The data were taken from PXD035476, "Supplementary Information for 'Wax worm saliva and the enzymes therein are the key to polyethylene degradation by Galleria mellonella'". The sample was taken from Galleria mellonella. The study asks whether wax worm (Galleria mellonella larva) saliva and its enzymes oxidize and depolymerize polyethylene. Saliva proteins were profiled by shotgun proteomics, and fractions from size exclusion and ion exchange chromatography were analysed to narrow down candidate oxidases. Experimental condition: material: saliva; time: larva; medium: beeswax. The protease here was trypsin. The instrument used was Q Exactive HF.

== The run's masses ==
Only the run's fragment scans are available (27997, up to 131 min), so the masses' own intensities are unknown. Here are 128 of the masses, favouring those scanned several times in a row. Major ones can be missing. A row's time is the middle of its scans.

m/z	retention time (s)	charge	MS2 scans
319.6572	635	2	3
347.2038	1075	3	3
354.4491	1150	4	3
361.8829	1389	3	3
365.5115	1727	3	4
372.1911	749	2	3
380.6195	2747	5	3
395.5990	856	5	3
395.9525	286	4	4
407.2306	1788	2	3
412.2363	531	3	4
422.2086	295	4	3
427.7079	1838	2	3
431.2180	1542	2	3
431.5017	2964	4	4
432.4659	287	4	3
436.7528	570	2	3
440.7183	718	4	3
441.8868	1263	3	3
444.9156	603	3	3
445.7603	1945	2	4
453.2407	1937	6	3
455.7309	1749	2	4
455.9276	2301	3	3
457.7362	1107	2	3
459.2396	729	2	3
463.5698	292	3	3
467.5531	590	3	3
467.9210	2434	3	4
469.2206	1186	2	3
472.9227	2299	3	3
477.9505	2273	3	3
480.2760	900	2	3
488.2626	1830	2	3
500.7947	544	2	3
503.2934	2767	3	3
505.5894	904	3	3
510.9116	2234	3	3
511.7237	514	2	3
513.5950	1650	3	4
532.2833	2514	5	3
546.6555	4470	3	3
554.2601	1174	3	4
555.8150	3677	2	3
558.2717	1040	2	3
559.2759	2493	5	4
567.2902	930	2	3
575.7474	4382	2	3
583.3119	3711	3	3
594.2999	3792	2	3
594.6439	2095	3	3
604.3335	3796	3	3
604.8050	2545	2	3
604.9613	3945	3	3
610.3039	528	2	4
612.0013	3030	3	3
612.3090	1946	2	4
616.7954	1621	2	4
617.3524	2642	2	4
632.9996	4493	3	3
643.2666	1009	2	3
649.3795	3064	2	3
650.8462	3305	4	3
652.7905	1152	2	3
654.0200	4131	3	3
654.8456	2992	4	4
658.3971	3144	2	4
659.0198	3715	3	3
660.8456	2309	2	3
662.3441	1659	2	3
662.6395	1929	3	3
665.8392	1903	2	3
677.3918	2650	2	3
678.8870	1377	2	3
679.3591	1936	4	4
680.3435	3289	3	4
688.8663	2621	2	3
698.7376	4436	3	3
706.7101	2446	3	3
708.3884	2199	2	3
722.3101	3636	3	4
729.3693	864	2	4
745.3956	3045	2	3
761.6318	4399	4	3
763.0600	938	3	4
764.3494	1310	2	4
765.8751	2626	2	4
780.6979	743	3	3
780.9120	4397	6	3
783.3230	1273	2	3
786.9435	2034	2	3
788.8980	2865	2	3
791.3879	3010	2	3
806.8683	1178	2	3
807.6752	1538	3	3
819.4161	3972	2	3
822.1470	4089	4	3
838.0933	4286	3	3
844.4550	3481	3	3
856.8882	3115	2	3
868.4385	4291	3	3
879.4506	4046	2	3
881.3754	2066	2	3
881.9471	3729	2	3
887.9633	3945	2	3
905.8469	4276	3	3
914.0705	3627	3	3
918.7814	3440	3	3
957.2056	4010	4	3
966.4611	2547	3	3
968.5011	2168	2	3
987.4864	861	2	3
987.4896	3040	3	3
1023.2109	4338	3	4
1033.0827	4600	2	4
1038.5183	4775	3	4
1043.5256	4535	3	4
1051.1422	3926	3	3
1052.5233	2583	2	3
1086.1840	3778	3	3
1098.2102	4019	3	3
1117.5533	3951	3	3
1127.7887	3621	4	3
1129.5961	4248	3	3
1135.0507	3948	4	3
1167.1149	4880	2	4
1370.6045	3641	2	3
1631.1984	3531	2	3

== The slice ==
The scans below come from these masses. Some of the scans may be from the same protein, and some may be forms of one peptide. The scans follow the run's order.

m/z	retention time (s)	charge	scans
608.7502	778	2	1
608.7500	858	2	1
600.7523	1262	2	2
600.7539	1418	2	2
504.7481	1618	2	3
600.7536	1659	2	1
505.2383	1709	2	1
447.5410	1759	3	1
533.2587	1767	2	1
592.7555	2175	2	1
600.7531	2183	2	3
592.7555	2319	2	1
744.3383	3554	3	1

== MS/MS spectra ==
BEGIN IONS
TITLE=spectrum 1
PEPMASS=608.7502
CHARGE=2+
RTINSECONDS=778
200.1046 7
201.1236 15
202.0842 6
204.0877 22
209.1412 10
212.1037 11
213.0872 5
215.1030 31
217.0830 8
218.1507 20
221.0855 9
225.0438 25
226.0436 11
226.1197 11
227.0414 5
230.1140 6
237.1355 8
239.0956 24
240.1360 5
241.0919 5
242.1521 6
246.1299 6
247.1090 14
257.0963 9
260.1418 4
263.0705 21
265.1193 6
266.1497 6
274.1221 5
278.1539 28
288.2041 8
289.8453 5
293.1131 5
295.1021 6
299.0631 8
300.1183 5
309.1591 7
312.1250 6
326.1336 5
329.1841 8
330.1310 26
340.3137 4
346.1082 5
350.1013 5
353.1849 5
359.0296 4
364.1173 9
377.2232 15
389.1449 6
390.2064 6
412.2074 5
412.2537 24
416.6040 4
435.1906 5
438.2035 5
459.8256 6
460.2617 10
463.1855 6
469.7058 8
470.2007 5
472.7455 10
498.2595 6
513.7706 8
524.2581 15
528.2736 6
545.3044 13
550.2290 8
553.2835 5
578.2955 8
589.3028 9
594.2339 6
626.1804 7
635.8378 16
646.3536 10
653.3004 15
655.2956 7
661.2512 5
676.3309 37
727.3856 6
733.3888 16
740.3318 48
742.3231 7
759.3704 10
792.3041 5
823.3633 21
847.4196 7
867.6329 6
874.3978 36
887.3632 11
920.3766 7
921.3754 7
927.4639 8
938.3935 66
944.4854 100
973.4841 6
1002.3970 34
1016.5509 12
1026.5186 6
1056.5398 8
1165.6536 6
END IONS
Ion assignments: 215.1030 is b2; 260.1418 is y2-H2O; 278.1539 is y2; 330.1310 is b3; 377.2232 is y3; 460.2617 is y4-CH4SO; 524.2581 is y4; 589.3028 is y5-CH4SO; 653.3004 is y5; 676.3309 is y6-CH4SO; 740.3318 is y6; 887.3632 is y7; 938.3935 is y8-CH4SO; 1002.3970 is y8
Putative peptide: DVDM(+15.99)SEM(+15.99)VMK
Certainty: 0.99
Source protein: Basic juvenile hormone-suppressible protein 1 (LOC113509921, A0A6J1WF64)

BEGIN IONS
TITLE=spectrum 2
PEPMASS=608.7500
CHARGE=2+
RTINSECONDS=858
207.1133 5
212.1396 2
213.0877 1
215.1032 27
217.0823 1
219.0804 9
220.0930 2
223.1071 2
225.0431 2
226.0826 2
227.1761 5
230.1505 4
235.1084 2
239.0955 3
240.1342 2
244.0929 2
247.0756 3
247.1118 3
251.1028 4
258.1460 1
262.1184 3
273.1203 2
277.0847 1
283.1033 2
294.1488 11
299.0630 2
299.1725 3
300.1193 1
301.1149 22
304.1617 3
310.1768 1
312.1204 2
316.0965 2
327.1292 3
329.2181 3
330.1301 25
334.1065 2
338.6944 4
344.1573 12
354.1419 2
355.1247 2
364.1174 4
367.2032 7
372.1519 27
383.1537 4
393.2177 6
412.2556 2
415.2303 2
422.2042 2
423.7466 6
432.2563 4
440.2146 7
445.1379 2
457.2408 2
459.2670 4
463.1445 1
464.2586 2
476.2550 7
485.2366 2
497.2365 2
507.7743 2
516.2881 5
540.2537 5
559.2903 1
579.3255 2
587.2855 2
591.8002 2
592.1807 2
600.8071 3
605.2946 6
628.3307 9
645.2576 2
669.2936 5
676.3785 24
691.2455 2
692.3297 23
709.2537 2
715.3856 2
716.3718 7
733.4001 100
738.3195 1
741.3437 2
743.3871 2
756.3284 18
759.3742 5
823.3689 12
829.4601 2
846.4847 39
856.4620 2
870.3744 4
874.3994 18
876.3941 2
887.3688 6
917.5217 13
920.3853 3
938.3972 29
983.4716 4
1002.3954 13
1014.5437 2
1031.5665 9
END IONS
Same precursor as scan 1. A modification may sit on another residue here, which would move the fragments between the two sites. The peaks in common include scan 1's b2, b3, y7 and y8.
Ion assignments: 215.1032 is b2; 230.1505 is y2-CH4SO; 294.1488 is y2; 312.1204 is b3-H2O; 329.2181 is y3-CH4SO; 330.1301 is b3; 393.2177 is y3; 476.2550 is y4-CH4SO; 540.2537 is y4; 605.2946 is y5-CH4SO; 669.2936 is y5; 692.3297 is y6-CH4SO; 738.3195 is y6-H2O; 756.3284 is y6; 823.3689 is y7-CH4SO; 887.3688 is y7; 938.3972 is y8-CH4SO; 1002.3954 is y8
Putative peptide: DVDMSEM(+15.99)VM(+15.99)K
Certainty: 0.99
Source protein: Basic juvenile hormone-suppressible protein 1 (LOC113509921, A0A6J1WF64)
Probably co-isolated: GENAIGPFKER, charge 2, m/z 609.32; its peaks: 301.1149 is b3; 304.1617 is y2; 372.1519 is b4; 432.2563 is y3; 485.2366 is b5; 579.3255 is y4; 676.3785 is y5; 733.4001 is y6; 846.4847 is y7; 917.5217 is y8; 1031.5665 is y9

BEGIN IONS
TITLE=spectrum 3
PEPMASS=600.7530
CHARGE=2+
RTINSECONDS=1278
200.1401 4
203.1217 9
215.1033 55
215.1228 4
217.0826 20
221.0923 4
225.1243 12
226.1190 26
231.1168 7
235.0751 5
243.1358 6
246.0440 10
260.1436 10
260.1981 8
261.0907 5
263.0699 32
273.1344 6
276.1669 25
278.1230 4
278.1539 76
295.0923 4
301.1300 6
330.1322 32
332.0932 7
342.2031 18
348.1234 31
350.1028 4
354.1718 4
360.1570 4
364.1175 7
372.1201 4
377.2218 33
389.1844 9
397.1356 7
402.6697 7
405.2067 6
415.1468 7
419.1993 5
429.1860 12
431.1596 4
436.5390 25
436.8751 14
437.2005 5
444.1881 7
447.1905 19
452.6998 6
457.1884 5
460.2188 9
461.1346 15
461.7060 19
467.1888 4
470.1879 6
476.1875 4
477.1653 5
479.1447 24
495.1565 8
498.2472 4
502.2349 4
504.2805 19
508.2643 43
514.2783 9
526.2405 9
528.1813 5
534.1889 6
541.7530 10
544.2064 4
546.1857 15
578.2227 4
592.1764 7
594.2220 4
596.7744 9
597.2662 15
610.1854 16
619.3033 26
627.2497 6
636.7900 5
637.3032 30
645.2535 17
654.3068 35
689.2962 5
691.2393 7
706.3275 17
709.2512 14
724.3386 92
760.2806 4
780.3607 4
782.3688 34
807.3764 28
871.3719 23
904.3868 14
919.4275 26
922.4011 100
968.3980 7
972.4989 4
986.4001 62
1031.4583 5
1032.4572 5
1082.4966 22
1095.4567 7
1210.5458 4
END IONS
Against scan 2, this peptide measures about 15.99 Da lighter. The peaks in common include that scan's b2 and b3. Moved by the same mass: that scan's y2 to 278.1539, y3 to 377.2218, y7 to 871.3719, y8 to 986.4001.
Ion assignments: 215.1033 is b2; 260.1436 is y2-H2O; 278.1539 is y2; 330.1322 is b3; 332.0932 is DM(+15.99)S-H2O internal; 348.1234 is SEM internal; 350.1028 is DM(+15.99)S internal; 360.1570 is EMV internal; 364.1175 is M(+15.99)SE internal; 377.2218 is y3; 447.1905 is SEMV internal; 477.1653 is b4; 479.1447 is DM(+15.99)SE internal; 495.1565 is M(+15.99)SEM internal; 508.2643 is y4; 546.1857 is b5-H2O; 637.3032 is y5; 706.3275 is y6-H2O; 724.3386 is y6; 760.2806 is b7-CH4SO; 807.3764 is y7-CH4SO; 871.3719 is y7; 922.4011 is y8-CH4SO; 968.3980 is y8-H2O; 986.4001 is y8
Putative peptide: DVDM(+15.99)SEMVMK
Certainty: 0.99
Source protein: Basic juvenile hormone-suppressible protein 1 (LOC113509921, A0A6J1WF64)

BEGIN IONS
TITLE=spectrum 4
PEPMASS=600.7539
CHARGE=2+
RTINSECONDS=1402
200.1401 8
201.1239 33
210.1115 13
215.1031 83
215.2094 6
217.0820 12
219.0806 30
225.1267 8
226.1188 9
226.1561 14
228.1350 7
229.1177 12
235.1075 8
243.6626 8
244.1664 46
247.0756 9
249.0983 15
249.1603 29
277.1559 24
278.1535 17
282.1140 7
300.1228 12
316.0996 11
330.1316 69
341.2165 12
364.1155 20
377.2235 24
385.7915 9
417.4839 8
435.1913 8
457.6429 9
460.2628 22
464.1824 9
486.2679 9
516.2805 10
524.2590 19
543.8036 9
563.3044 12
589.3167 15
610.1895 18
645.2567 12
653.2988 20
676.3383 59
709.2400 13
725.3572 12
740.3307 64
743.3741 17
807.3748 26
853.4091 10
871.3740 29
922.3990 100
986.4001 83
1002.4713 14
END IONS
Same precursor as scan 3, but 2 min later. A modification may sit on another residue here, which would move the fragments between the two sites. Recurring here: that scan's b2, b3, y2, y3, y7 and y8.
Ion assignments: 215.1031 is b2; 278.1535 is y2; 330.1316 is b3; 364.1155 is SEM(+15.99) internal; 377.2235 is y3; 460.2628 is y4-CH4SO; 524.2590 is y4; 653.2988 is y5; 676.3383 is y6-CH4SO; 740.3307 is y6; 807.3748 is y7-CH4SO; 871.3740 is y7; 922.3990 is y8-CH4SO; 986.4001 is y8
Putative peptide: DVDMSEM(+15.99)VMK
Certainty: 0.98
Source protein: Basic juvenile hormone-suppressible protein 1 (LOC113509921, A0A6J1WF64)

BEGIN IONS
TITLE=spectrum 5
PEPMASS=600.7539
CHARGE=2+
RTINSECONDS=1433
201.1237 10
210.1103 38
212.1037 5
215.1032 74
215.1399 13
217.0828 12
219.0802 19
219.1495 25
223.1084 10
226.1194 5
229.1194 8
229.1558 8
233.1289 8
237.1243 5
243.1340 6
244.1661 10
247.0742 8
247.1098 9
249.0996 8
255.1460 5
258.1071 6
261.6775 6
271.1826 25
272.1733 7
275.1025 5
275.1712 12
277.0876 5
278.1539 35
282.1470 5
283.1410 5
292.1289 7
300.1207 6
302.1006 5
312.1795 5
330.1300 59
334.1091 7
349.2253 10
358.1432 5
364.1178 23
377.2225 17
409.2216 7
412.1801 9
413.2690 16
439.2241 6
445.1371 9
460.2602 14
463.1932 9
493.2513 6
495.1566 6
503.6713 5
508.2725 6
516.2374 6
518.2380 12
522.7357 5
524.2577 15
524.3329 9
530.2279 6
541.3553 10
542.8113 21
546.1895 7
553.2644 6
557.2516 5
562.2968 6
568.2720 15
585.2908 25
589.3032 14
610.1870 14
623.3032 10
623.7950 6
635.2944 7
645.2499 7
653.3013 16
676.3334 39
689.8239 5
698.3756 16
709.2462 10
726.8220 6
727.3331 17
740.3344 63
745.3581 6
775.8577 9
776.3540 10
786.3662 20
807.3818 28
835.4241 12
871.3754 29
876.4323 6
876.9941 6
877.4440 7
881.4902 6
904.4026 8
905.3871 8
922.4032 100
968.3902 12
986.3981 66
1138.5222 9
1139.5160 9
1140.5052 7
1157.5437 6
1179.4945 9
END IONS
Same precursor as scan 4. The peaks in common include scan 4's b3, y2, y3, y4, y5, y6, y7 and y8.
Ion assignments: 215.1032 is b2; 278.1539 is y2; 330.1300 is b3; 334.1091 is DMS internal; 364.1178 is SEM(+15.99) internal; 377.2225 is y3; 460.2602 is y4-CH4SO; 495.1566 is MSEM(+15.99) internal; 524.2577 is y4; 589.3032 is y5-CH4SO; 635.2944 is y5-H2O; 653.3013 is y5; 676.3334 is y6-CH4SO; 740.3344 is y6; 871.3754 is y7; 922.4032 is y8-CH4SO; 968.3902 is y8-H2O; 986.3981 is y8
Putative peptide: DVDMSEM(+15.99)VMK
Certainty: 0.99
Source protein: Basic juvenile hormone-suppressible protein 1 (LOC113509921, A0A6J1WF64)

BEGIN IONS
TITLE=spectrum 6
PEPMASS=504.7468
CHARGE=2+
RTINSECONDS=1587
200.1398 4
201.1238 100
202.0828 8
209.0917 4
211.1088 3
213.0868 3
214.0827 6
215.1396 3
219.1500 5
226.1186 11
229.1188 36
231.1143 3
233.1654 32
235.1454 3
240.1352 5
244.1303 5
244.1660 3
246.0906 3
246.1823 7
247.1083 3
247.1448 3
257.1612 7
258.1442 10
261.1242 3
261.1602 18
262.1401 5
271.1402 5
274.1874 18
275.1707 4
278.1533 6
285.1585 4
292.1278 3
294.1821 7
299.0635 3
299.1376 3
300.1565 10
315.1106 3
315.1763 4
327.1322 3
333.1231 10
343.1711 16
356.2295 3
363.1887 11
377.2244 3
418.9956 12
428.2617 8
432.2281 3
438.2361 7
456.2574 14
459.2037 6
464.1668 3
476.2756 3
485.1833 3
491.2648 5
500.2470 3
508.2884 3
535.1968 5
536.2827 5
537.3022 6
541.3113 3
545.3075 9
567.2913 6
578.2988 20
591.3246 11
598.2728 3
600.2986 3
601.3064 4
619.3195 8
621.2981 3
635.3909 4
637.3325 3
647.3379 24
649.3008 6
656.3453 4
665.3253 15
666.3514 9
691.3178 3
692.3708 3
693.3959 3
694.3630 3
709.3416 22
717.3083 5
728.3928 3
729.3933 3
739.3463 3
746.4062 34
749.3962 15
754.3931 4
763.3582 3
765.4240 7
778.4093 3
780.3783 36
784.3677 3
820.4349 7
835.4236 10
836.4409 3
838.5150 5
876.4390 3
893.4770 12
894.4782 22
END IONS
Ion assignments: 201.1238 is a2; 211.1088 is b2-H2O; 229.1188 is b2; 246.1823 is y2; 300.1565 is b3; 315.1106 is MSN-H2O internal; 333.1231 is MSN internal; 377.2244 is y3; 464.1668 is MSNM internal; 491.2648 is y4; 578.2988 is y5; 709.3416 is y6; 763.3582 is y7-NH3; 780.3783 is y7; 876.4390 is y8-NH3
Putative peptide: DLAMSNMVK
Certainty: 0.99
Source protein: Basic juvenile hormone-suppressible protein 1 (LOC113509921, A0A6J1WF64)
Probably co-isolated: DAAGFLQER, charge 2, m/z 503.75; its peaks: 545.3075 is y4; 692.3708 is y5; 749.3962 is y6; 820.4349 is y7

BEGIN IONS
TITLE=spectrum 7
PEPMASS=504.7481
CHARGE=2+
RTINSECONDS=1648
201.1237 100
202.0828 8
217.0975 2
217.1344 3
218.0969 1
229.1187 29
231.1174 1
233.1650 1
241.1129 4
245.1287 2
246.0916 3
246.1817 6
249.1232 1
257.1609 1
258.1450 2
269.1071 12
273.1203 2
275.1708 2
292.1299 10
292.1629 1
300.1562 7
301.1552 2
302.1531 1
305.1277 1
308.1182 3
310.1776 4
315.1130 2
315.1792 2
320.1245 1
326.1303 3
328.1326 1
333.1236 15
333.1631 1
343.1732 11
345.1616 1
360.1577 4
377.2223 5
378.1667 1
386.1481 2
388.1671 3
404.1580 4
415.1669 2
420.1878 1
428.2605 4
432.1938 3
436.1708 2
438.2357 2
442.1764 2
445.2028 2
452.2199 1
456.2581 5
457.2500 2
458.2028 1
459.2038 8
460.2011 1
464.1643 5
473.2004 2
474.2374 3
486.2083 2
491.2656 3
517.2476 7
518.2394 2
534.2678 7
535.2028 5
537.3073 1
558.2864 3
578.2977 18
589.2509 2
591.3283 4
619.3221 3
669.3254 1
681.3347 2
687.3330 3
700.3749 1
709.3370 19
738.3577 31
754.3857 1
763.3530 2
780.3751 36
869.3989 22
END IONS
Same precursor as scan 6. Shared peaks include scan 6's b2, b3, y2, y3, y4, y5, y6 and y7.
Ion assignments: 201.1237 is a2; 202.0828 is SN internal; 218.0969 is NM-CO internal; 229.1187 is b2; 231.1174 is MV internal; 246.0916 is NM internal; 246.1817 is y2; 300.1562 is b3; 315.1130 is MSN-H2O internal; 333.1236 is MSN internal; 345.1616 is NMV internal; 377.2223 is y3; 404.1580 is AMSN internal; 432.1938 is SNMV internal; 464.1643 is MSNM internal; 474.2374 is y4-NH3; 491.2656 is y4; 578.2977 is y5; 709.3370 is y6; 763.3530 is y7-NH3; 780.3751 is y7
Putative peptide: DLAMSNMVK
Certainty: 0.99
Source protein: Basic juvenile hormone-suppressible protein 1 (LOC113509921, A0A6J1WF64)
Probably co-isolated: HMGFPFDR, charge 2, m/z 503.73; its peaks: 269.1071 is b2; 326.1303 is b3; 473.2004 is b4; 534.2678 is y4; 681.3347 is y5; 738.3577 is y6; 869.3989 is y7

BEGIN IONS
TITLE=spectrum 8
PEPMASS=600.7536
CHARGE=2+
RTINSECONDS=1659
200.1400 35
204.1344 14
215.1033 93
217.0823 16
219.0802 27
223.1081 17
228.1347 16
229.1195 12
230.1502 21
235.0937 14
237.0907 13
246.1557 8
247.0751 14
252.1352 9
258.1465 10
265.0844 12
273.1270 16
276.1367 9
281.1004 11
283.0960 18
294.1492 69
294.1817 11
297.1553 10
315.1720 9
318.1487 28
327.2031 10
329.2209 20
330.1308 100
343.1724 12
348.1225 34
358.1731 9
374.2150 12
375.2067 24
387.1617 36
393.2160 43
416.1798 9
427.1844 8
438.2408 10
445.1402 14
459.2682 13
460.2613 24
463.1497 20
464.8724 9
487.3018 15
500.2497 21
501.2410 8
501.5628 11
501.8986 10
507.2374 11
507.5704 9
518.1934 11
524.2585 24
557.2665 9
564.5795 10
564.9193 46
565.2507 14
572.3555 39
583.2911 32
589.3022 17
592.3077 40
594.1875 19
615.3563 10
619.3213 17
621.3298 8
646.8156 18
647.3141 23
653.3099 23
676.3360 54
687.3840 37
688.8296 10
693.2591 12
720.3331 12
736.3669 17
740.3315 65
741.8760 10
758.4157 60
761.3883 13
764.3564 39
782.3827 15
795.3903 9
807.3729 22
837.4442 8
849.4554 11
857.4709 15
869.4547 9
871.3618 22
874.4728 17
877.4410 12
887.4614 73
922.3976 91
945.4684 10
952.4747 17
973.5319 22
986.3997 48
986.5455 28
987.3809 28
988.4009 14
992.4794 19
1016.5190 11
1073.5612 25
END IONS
Same precursor as scan 4, but 4 min later. A modification may sit on another residue here, which would move the fragments between the two sites. Shared peaks include that scan's b2, b3, y4, y5, y6, y7 and y8.
Ion assignments: 215.1033 is b2; 230.1502 is y2-CH4SO; 276.1367 is y2-H2O; 294.1492 is y2; 318.1487 is y5-H2O++; 329.2209 is y3-CH4SO; 330.1308 is b3; 348.1225 is MSE internal; 375.2067 is y3-H2O; 393.2160 is y3; 427.1844 is y7-H2O++; 460.2613 is y4-CH4SO; 463.1497 is DMSE internal; 507.2374 is y4-NH3; 524.2585 is y4; 589.3022 is y5-CH4SO; 653.3099 is y5; 676.3360 is y6-CH4SO; 740.3315 is y6; 807.3729 is y7-CH4SO; 871.3618 is y7; 922.3976 is y8-CH4SO; 986.3997 is y8
Putative peptide: DVDMSEMVM(+15.99)K
Certainty: 0.99
Source protein: Basic juvenile hormone-suppressible protein 1 (LOC113509921, A0A6J1WF64)

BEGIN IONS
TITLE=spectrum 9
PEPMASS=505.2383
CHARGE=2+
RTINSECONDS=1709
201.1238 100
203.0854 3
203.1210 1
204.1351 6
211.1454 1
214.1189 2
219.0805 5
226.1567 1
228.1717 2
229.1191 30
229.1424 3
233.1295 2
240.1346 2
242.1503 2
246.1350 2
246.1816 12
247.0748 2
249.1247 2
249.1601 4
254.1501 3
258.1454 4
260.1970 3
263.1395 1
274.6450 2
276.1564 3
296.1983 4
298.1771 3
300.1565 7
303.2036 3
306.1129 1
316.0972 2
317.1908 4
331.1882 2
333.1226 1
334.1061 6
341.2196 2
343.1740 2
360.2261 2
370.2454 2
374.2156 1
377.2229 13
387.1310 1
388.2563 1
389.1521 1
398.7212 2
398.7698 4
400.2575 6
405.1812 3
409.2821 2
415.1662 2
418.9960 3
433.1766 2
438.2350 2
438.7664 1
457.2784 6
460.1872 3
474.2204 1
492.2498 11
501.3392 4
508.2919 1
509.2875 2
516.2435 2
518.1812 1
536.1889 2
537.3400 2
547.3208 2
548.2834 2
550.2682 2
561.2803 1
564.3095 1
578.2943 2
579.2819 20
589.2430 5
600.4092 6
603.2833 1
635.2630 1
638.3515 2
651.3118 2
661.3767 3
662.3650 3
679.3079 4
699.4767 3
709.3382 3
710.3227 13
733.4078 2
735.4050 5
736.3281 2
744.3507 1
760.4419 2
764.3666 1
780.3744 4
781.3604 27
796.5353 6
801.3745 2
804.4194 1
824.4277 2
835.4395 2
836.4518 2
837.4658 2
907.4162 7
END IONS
Against scan 7, the neutral mass is about 0.98 Da heavier. Recurring here: scan 7's b2, b3, y2 and y3. Shifted by that mass: that scan's y4 to 492.2498, y5 to 579.2819, y6 to 710.3227, y7 to 781.3604.
Ion assignments: 201.1238 is a2; 203.0854 is AM internal; 219.0805 is MS internal; 228.1717 is y2-H2O; 229.1191 is b2; 246.1816 is y2; 247.0748 is N(+0.98)M internal; 300.1565 is b3; 316.0972 is MSN(+0.98)-H2O internal; 334.1061 is MSN(+0.98) internal; 377.2229 is y3; 433.1766 is SN(+0.98)MV internal; 492.2498 is y4; 579.2819 is y5; 710.3227 is y6; 781.3604 is y7
Putative peptide: DLAMSN(+0.98)MVK
Certainty: 0.99
Source protein: Basic juvenile hormone-suppressible protein 1 (LOC113509921, A0A6J1WF64)

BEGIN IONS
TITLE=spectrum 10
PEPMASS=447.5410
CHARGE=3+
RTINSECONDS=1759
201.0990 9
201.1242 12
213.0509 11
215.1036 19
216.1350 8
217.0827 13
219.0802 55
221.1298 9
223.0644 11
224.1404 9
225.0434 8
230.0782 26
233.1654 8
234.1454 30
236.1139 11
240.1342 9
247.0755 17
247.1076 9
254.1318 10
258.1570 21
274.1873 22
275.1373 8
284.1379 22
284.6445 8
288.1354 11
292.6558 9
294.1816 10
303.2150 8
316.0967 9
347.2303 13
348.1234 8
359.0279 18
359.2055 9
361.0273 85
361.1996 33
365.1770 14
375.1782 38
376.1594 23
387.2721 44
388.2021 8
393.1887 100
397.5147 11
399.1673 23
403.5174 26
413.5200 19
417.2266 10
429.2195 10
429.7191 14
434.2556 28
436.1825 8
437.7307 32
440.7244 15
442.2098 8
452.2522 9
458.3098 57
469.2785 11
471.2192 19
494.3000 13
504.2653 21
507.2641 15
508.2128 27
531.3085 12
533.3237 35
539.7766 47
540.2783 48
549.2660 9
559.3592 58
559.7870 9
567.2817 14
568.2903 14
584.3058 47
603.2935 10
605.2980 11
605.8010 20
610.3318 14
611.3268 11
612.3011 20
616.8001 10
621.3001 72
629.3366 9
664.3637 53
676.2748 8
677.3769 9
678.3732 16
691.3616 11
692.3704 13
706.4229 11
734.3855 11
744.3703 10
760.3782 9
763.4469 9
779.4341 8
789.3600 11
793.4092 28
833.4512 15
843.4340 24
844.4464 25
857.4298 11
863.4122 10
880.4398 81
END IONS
Compared with scan 2, this peptide measures about 124.12 Da heavier. The peaks in common include that scan's b2. Shifted by that mass: that scan's y4 to 664.3637 (y5 here), y5 to 793.4092 (y6 here), y6 to 880.4398 (y7 here).
Ion assignments: 215.1036 is b2; 303.2150 is y2; 388.2021 is y6-H2O++; 417.2266 is y3-NH3; 434.2556 is y3; 440.7244 is y7++; 533.3237 is y4; 664.3637 is y5; 793.4092 is y6; 863.4122 is y7-NH3; 880.4398 is y7
Putative peptide: DVDMSEMVMKR
Certainty: 0.90
Source protein: Basic juvenile hormone-suppressible protein 1 (LOC113509921, A0A6J1WF64)

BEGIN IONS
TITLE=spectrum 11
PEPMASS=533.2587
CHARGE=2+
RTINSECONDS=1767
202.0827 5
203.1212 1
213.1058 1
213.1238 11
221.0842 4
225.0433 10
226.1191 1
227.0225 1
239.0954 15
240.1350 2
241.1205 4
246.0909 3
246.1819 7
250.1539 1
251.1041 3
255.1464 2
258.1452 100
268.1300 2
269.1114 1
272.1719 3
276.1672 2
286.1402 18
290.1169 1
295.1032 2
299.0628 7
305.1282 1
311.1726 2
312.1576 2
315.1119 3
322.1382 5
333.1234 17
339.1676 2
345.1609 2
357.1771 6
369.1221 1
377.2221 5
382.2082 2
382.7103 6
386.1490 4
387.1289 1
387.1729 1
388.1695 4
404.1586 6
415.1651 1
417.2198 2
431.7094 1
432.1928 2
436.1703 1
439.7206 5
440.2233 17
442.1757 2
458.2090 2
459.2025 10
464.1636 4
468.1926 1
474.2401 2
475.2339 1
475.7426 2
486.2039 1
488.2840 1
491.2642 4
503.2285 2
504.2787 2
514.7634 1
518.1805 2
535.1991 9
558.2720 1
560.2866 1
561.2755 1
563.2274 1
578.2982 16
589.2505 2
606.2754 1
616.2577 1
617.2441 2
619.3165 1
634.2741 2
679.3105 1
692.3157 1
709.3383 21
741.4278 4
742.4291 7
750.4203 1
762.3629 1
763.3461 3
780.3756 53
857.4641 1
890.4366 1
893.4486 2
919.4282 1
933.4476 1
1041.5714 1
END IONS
Ion assignments: 202.0827 is SN internal; 246.0909 is NM internal; 246.1819 is y2; 258.1452 is a2; 268.1300 is b2-H2O; 286.1402 is b2; 290.1169 is AMS internal; 315.1119 is MSN-H2O internal; 333.1234 is MSN internal; 339.1676 is b3-H2O; 345.1609 is NMV internal; 357.1771 is b3; 377.2221 is y3; 404.1586 is AMSN internal; 432.1928 is SNMV internal; 464.1636 is MSNM internal; 474.2401 is y4-NH3; 491.2642 is y4; 560.2866 is y5-H2O; 561.2755 is y5-NH3; 578.2982 is y5; 692.3157 is y6-NH3; 709.3383 is y6; 762.3629 is y7-H2O; 763.3461 is y7-NH3; 780.3756 is y7
Putative peptide: D(+57.02)LAMSNMVK
Certainty: 0.40
Competing matches: (+57.02)-DLAMSNMVK 0.30
Same sequence; the site is what is uncertain.
Source protein: Basic juvenile hormone-suppressible protein 1 (LOC113509921, A0A6J1WF64), if the peptide is right

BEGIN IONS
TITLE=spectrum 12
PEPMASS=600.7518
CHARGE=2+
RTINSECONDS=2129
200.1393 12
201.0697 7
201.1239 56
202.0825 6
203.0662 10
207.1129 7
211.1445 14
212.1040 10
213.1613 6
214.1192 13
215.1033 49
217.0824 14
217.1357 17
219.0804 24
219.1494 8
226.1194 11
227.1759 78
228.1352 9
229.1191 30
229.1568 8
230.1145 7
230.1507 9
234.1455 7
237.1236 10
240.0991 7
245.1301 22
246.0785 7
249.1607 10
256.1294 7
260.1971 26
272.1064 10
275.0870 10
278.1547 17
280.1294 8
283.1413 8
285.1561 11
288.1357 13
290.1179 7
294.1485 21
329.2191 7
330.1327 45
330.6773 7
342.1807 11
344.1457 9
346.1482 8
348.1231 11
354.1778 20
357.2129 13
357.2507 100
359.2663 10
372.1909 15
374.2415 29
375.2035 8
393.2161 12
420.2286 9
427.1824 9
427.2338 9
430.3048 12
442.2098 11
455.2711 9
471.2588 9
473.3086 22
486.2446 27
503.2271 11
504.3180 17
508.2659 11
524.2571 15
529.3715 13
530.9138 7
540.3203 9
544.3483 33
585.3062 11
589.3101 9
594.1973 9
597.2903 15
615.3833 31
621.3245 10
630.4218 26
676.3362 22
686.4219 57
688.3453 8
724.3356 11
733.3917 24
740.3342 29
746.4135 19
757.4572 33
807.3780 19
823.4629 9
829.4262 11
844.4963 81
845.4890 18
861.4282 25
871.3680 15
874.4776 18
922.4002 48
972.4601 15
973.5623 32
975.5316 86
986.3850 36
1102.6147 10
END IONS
Same precursor as scan 3, but 14 min later. A modification may sit on another residue here, which would move the fragments between the two sites. The peaks in common include scan 3's b2, b3, y7 and y8.
Ion assignments: 215.1033 is b2; 230.1507 is y2-CH4SO; 294.1485 is y2; 329.2191 is y3-CH4SO; 330.1327 is b3; 375.2035 is y3-H2O; 393.2161 is y3; 427.1824 is y7-H2O++; 524.2571 is y4; 676.3362 is y6-CH4SO; 740.3342 is y6; 807.3780 is y7-CH4SO; 871.3680 is y7; 922.4002 is y8-CH4SO; 986.3850 is y8
Putative peptide: DVDMSEMVM(+15.99)K
Certainty: 0.85
Source protein: Basic juvenile hormone-suppressible protein 1 (LOC113509921, A0A6J1WF64)

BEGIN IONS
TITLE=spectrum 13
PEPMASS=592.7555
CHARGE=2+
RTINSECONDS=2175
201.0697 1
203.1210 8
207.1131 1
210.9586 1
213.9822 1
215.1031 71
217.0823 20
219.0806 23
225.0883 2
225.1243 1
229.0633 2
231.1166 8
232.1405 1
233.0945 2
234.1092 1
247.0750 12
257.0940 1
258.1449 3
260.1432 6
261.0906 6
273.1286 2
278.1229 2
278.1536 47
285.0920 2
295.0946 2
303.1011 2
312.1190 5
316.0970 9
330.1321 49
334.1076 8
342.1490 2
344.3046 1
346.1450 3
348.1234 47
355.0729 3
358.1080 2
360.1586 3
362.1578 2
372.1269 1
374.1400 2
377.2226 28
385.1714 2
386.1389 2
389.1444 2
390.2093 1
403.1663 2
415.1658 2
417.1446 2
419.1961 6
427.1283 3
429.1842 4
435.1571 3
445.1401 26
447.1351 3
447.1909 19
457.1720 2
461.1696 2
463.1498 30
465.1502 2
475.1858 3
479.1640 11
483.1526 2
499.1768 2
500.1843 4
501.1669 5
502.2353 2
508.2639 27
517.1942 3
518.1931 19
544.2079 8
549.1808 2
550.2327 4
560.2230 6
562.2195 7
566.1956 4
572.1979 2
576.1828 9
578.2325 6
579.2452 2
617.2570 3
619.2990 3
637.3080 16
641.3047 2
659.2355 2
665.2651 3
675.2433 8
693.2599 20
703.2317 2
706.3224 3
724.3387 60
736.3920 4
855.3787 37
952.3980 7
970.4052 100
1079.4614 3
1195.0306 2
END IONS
Relative to scan 12, the neutral mass is about 15.99 Da lighter. Shared peaks include scan 12's b2 and b3. Shifted by that mass: scan 12's y2 to 278.1536, y3 to 377.2226, y4 to 508.2639, y6 to 724.3387, y7 to 855.3787.
Ion assignments: 201.0697 is MS-H2O internal; 203.1210 is MV-CO internal; 215.1031 is b2; 217.0823 is SE internal; 219.0806 is MS internal; 231.1166 is MV internal; 233.0945 is EM-CO internal; 247.0750 is DM internal; 260.1432 is y2-H2O; 261.0906 is EM internal; 278.1536 is y2; 312.1190 is b3-H2O; 316.0970 is DMS-H2O internal; 330.1321 is b3; 334.1076 is DMS internal; 342.1490 is EMV-H2O internal; 346.1450 is VDM internal; 348.1234 is MSE internal; 360.1586 is EMV internal; 362.1578 is MVM internal; 377.2226 is y3; 447.1909 is SEMV internal; 461.1696 is b4; 463.1498 is DMSE internal; 479.1640 is MSEM internal; 508.2639 is y4; 619.2990 is y5-H2O; 637.3080 is y5; 659.2355 is b6-H2O; 706.3224 is y6-H2O; 724.3387 is y6; 855.3787 is y7; 952.3980 is y8-H2O; 970.4052 is y8
Putative peptide: DVDMSEMVMK
Certainty: 0.99
Source protein: Basic juvenile hormone-suppressible protein 1 (LOC113509921, A0A6J1WF64)

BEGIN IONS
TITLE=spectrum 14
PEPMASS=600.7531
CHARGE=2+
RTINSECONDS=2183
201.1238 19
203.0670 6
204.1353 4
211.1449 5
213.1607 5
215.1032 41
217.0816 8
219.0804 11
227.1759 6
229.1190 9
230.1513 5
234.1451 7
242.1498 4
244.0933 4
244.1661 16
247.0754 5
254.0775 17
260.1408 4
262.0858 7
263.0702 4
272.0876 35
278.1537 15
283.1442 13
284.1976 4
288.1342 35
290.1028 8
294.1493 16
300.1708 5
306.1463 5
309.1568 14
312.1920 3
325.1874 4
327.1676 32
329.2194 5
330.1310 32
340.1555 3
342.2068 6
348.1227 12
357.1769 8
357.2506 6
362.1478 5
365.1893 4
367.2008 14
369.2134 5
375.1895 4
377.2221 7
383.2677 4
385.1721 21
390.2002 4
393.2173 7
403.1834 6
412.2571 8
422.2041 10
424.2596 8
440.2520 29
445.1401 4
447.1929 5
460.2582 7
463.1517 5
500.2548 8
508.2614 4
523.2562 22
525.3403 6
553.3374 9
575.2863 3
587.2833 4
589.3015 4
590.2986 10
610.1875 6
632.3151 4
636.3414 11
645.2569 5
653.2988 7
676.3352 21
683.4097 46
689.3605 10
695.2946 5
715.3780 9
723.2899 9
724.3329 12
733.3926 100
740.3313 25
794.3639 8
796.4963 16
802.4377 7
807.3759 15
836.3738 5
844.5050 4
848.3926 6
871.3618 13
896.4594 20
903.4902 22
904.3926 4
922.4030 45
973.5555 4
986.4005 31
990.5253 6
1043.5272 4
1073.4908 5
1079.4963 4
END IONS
The same precursor as scan 3, but 15 min later. A modification may sit on another residue here, which would move the fragments between the two sites. The peaks in common include scan 3's b2, b3, y2, y3 and y8.
Ion assignments: 215.1032 is b2; 260.1408 is y2-H2O; 278.1537 is y2; 330.1310 is b3; 377.2221 is y3; 460.2582 is y4-CH4SO; 589.3015 is y5-CH4SO; 653.2988 is y5; 676.3352 is y6-CH4SO; 740.3313 is y6; 807.3759 is y7-CH4SO; 922.4030 is y8-CH4SO; 986.4005 is y8
Putative peptide: DVDMSEM(+15.99)VMK
Certainty: 0.60
Competing matches: DVDMSEMVM(+15.99)K 0.20; DVDM(+15.99)SEMVMK 0.10
Same sequence; the site is what is uncertain.
Source protein: Basic juvenile hormone-suppressible protein 1 (LOC113509921, A0A6J1WF64)
Probably co-isolated: DSSILPTQIPK, charge 2, m/z 599.84; its peaks: 203.0670 is b2; 244.1661 is y2; 357.2506 is y3; 403.1834 is b4; 683.4097 is y6; 796.4963 is y7

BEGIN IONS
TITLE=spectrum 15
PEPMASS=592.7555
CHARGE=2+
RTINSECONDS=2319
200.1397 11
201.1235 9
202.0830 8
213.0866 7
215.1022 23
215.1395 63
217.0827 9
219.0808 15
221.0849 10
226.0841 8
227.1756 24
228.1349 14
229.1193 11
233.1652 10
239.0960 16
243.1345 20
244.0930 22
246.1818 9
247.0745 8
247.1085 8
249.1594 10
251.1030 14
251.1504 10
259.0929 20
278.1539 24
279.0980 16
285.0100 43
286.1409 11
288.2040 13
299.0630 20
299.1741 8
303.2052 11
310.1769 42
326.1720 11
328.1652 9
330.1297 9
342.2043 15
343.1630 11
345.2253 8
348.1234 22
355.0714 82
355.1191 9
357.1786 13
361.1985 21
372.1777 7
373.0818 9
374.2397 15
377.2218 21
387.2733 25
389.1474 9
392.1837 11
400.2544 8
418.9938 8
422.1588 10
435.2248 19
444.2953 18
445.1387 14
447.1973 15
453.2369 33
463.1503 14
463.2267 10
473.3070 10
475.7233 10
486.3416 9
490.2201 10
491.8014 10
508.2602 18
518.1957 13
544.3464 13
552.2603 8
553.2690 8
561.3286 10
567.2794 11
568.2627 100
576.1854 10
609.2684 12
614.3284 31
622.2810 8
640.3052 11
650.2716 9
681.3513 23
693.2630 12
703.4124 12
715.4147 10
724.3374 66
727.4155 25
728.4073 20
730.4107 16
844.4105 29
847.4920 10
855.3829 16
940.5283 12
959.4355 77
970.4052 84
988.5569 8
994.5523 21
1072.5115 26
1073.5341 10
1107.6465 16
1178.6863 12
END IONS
Same precursor as scan 13, but 2 min later. Recurring here: that scan's b2, b3, y2, y3, y4, y6, y7 and y8.
Ion assignments: 215.1022 is b2; 278.1539 is y2; 330.1297 is b3; 377.2218 is y3; 508.2602 is y4; 724.3374 is y6; 855.3829 is y7; 970.4052 is y8
Putative peptide: DVDMSEMVMK
Certainty: 0.90
Source protein: Basic juvenile hormone-suppressible protein 1 (LOC113509921, A0A6J1WF64)

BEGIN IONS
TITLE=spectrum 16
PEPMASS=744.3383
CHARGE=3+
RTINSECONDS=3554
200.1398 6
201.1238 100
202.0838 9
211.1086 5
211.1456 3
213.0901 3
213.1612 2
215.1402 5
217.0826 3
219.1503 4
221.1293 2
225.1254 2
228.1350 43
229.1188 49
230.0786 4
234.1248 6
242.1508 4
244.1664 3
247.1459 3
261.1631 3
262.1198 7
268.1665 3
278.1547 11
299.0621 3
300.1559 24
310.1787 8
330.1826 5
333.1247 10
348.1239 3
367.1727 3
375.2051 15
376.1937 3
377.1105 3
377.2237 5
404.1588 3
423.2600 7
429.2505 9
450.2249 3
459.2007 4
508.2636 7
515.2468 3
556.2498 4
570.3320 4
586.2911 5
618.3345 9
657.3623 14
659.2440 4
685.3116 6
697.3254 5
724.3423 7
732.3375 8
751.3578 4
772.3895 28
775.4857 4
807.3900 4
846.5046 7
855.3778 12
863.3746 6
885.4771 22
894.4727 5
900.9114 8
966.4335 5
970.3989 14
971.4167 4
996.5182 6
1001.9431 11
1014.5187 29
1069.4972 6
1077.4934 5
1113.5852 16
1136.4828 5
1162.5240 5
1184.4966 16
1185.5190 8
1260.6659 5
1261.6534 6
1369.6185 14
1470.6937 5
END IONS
Compared with scan 13, this peptide measures about 1046.50 Da heavier. The peaks in common include scan 13's y2, y3, y4, y6, y7 and y8.
Ion assignments: 201.1238 is a2; 202.0838 is SN internal; 211.1086 is b2-H2O; 217.0826 is SE internal; 229.1188 is b2; 278.1547 is y2; 300.1559 is b3; 333.1247 is MSN internal; 348.1239 is MSE internal; 377.2237 is y3; 404.1588 is AMSN internal; 508.2636 is y4; 515.2468 is b9-H2O++; 685.3116 is y11++; 724.3423 is y6; 855.3778 is y7; 900.9114 is y15++; 966.4335 is y16++; 970.3989 is y8; 1001.9431 is y17++; 1162.5240 is b10; 1184.4966 is y10; 1369.6185 is y11
Putative peptide: DLAMSNMVK(+57.02)DVDMSEMVMK
Certainty: 0.90
Source protein: Basic juvenile hormone-suppressible protein 1 (LOC113509921, A0A6J1WF64)

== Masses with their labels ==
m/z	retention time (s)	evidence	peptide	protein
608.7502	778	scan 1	DVDM(+15.99)SEM(+15.99)VMK	Basic juvenile hormone-suppressible protein 1 (A0A6J1WF64)
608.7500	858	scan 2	DVDMSEM(+15.99)VM(+15.99)K	Basic juvenile hormone-suppressible protein 1 (A0A6J1WF64)
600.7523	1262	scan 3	DVDM(+15.99)SEMVMK	Basic juvenile hormone-suppressible protein 1 (A0A6J1WF64)
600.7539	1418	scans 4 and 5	DVDMSEM(+15.99)VMK	Basic juvenile hormone-suppressible protein 1 (A0A6J1WF64)
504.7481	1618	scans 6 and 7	DLAMSNMVK	Basic juvenile hormone-suppressible protein 1 (A0A6J1WF64)
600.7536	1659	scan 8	DVDMSEMVM(+15.99)K	Basic juvenile hormone-suppressible protein 1 (A0A6J1WF64)
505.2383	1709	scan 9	DLAMSN(+0.98)MVK	Basic juvenile hormone-suppressible protein 1 (A0A6J1WF64)
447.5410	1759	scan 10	DVDMSEMVMKR	Basic juvenile hormone-suppressible protein 1 (A0A6J1WF64)
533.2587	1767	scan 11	D(+57.02)LAMSNMVK (only a guess)	Basic juvenile hormone-suppressible protein 1 (A0A6J1WF64), if the peptide is right
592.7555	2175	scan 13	DVDMSEMVMK	Basic juvenile hormone-suppressible protein 1 (A0A6J1WF64)
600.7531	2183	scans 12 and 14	DVDMSEMVM(+15.99)K	Basic juvenile hormone-suppressible protein 1 (A0A6J1WF64)
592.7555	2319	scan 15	DVDMSEMVMK	Basic juvenile hormone-suppressible protein 1 (A0A6J1WF64)
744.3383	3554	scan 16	DLAMSNMVK(+57.02)DVDMSEMVMK	Basic juvenile hormone-suppressible protein 1 (A0A6J1WF64)

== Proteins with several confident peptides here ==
- Scans 1, 2, 3, 4, 5, 6, 7, 8, 9, 10, 12, 13, 14, 15 and 16: 4 peptides of Basic juvenile hormone-suppressible protein 1 (LOC113509921, A0A6J1WF64). These scans cover residues 703-722 of its 752 residues. Scan 11 may belong here too.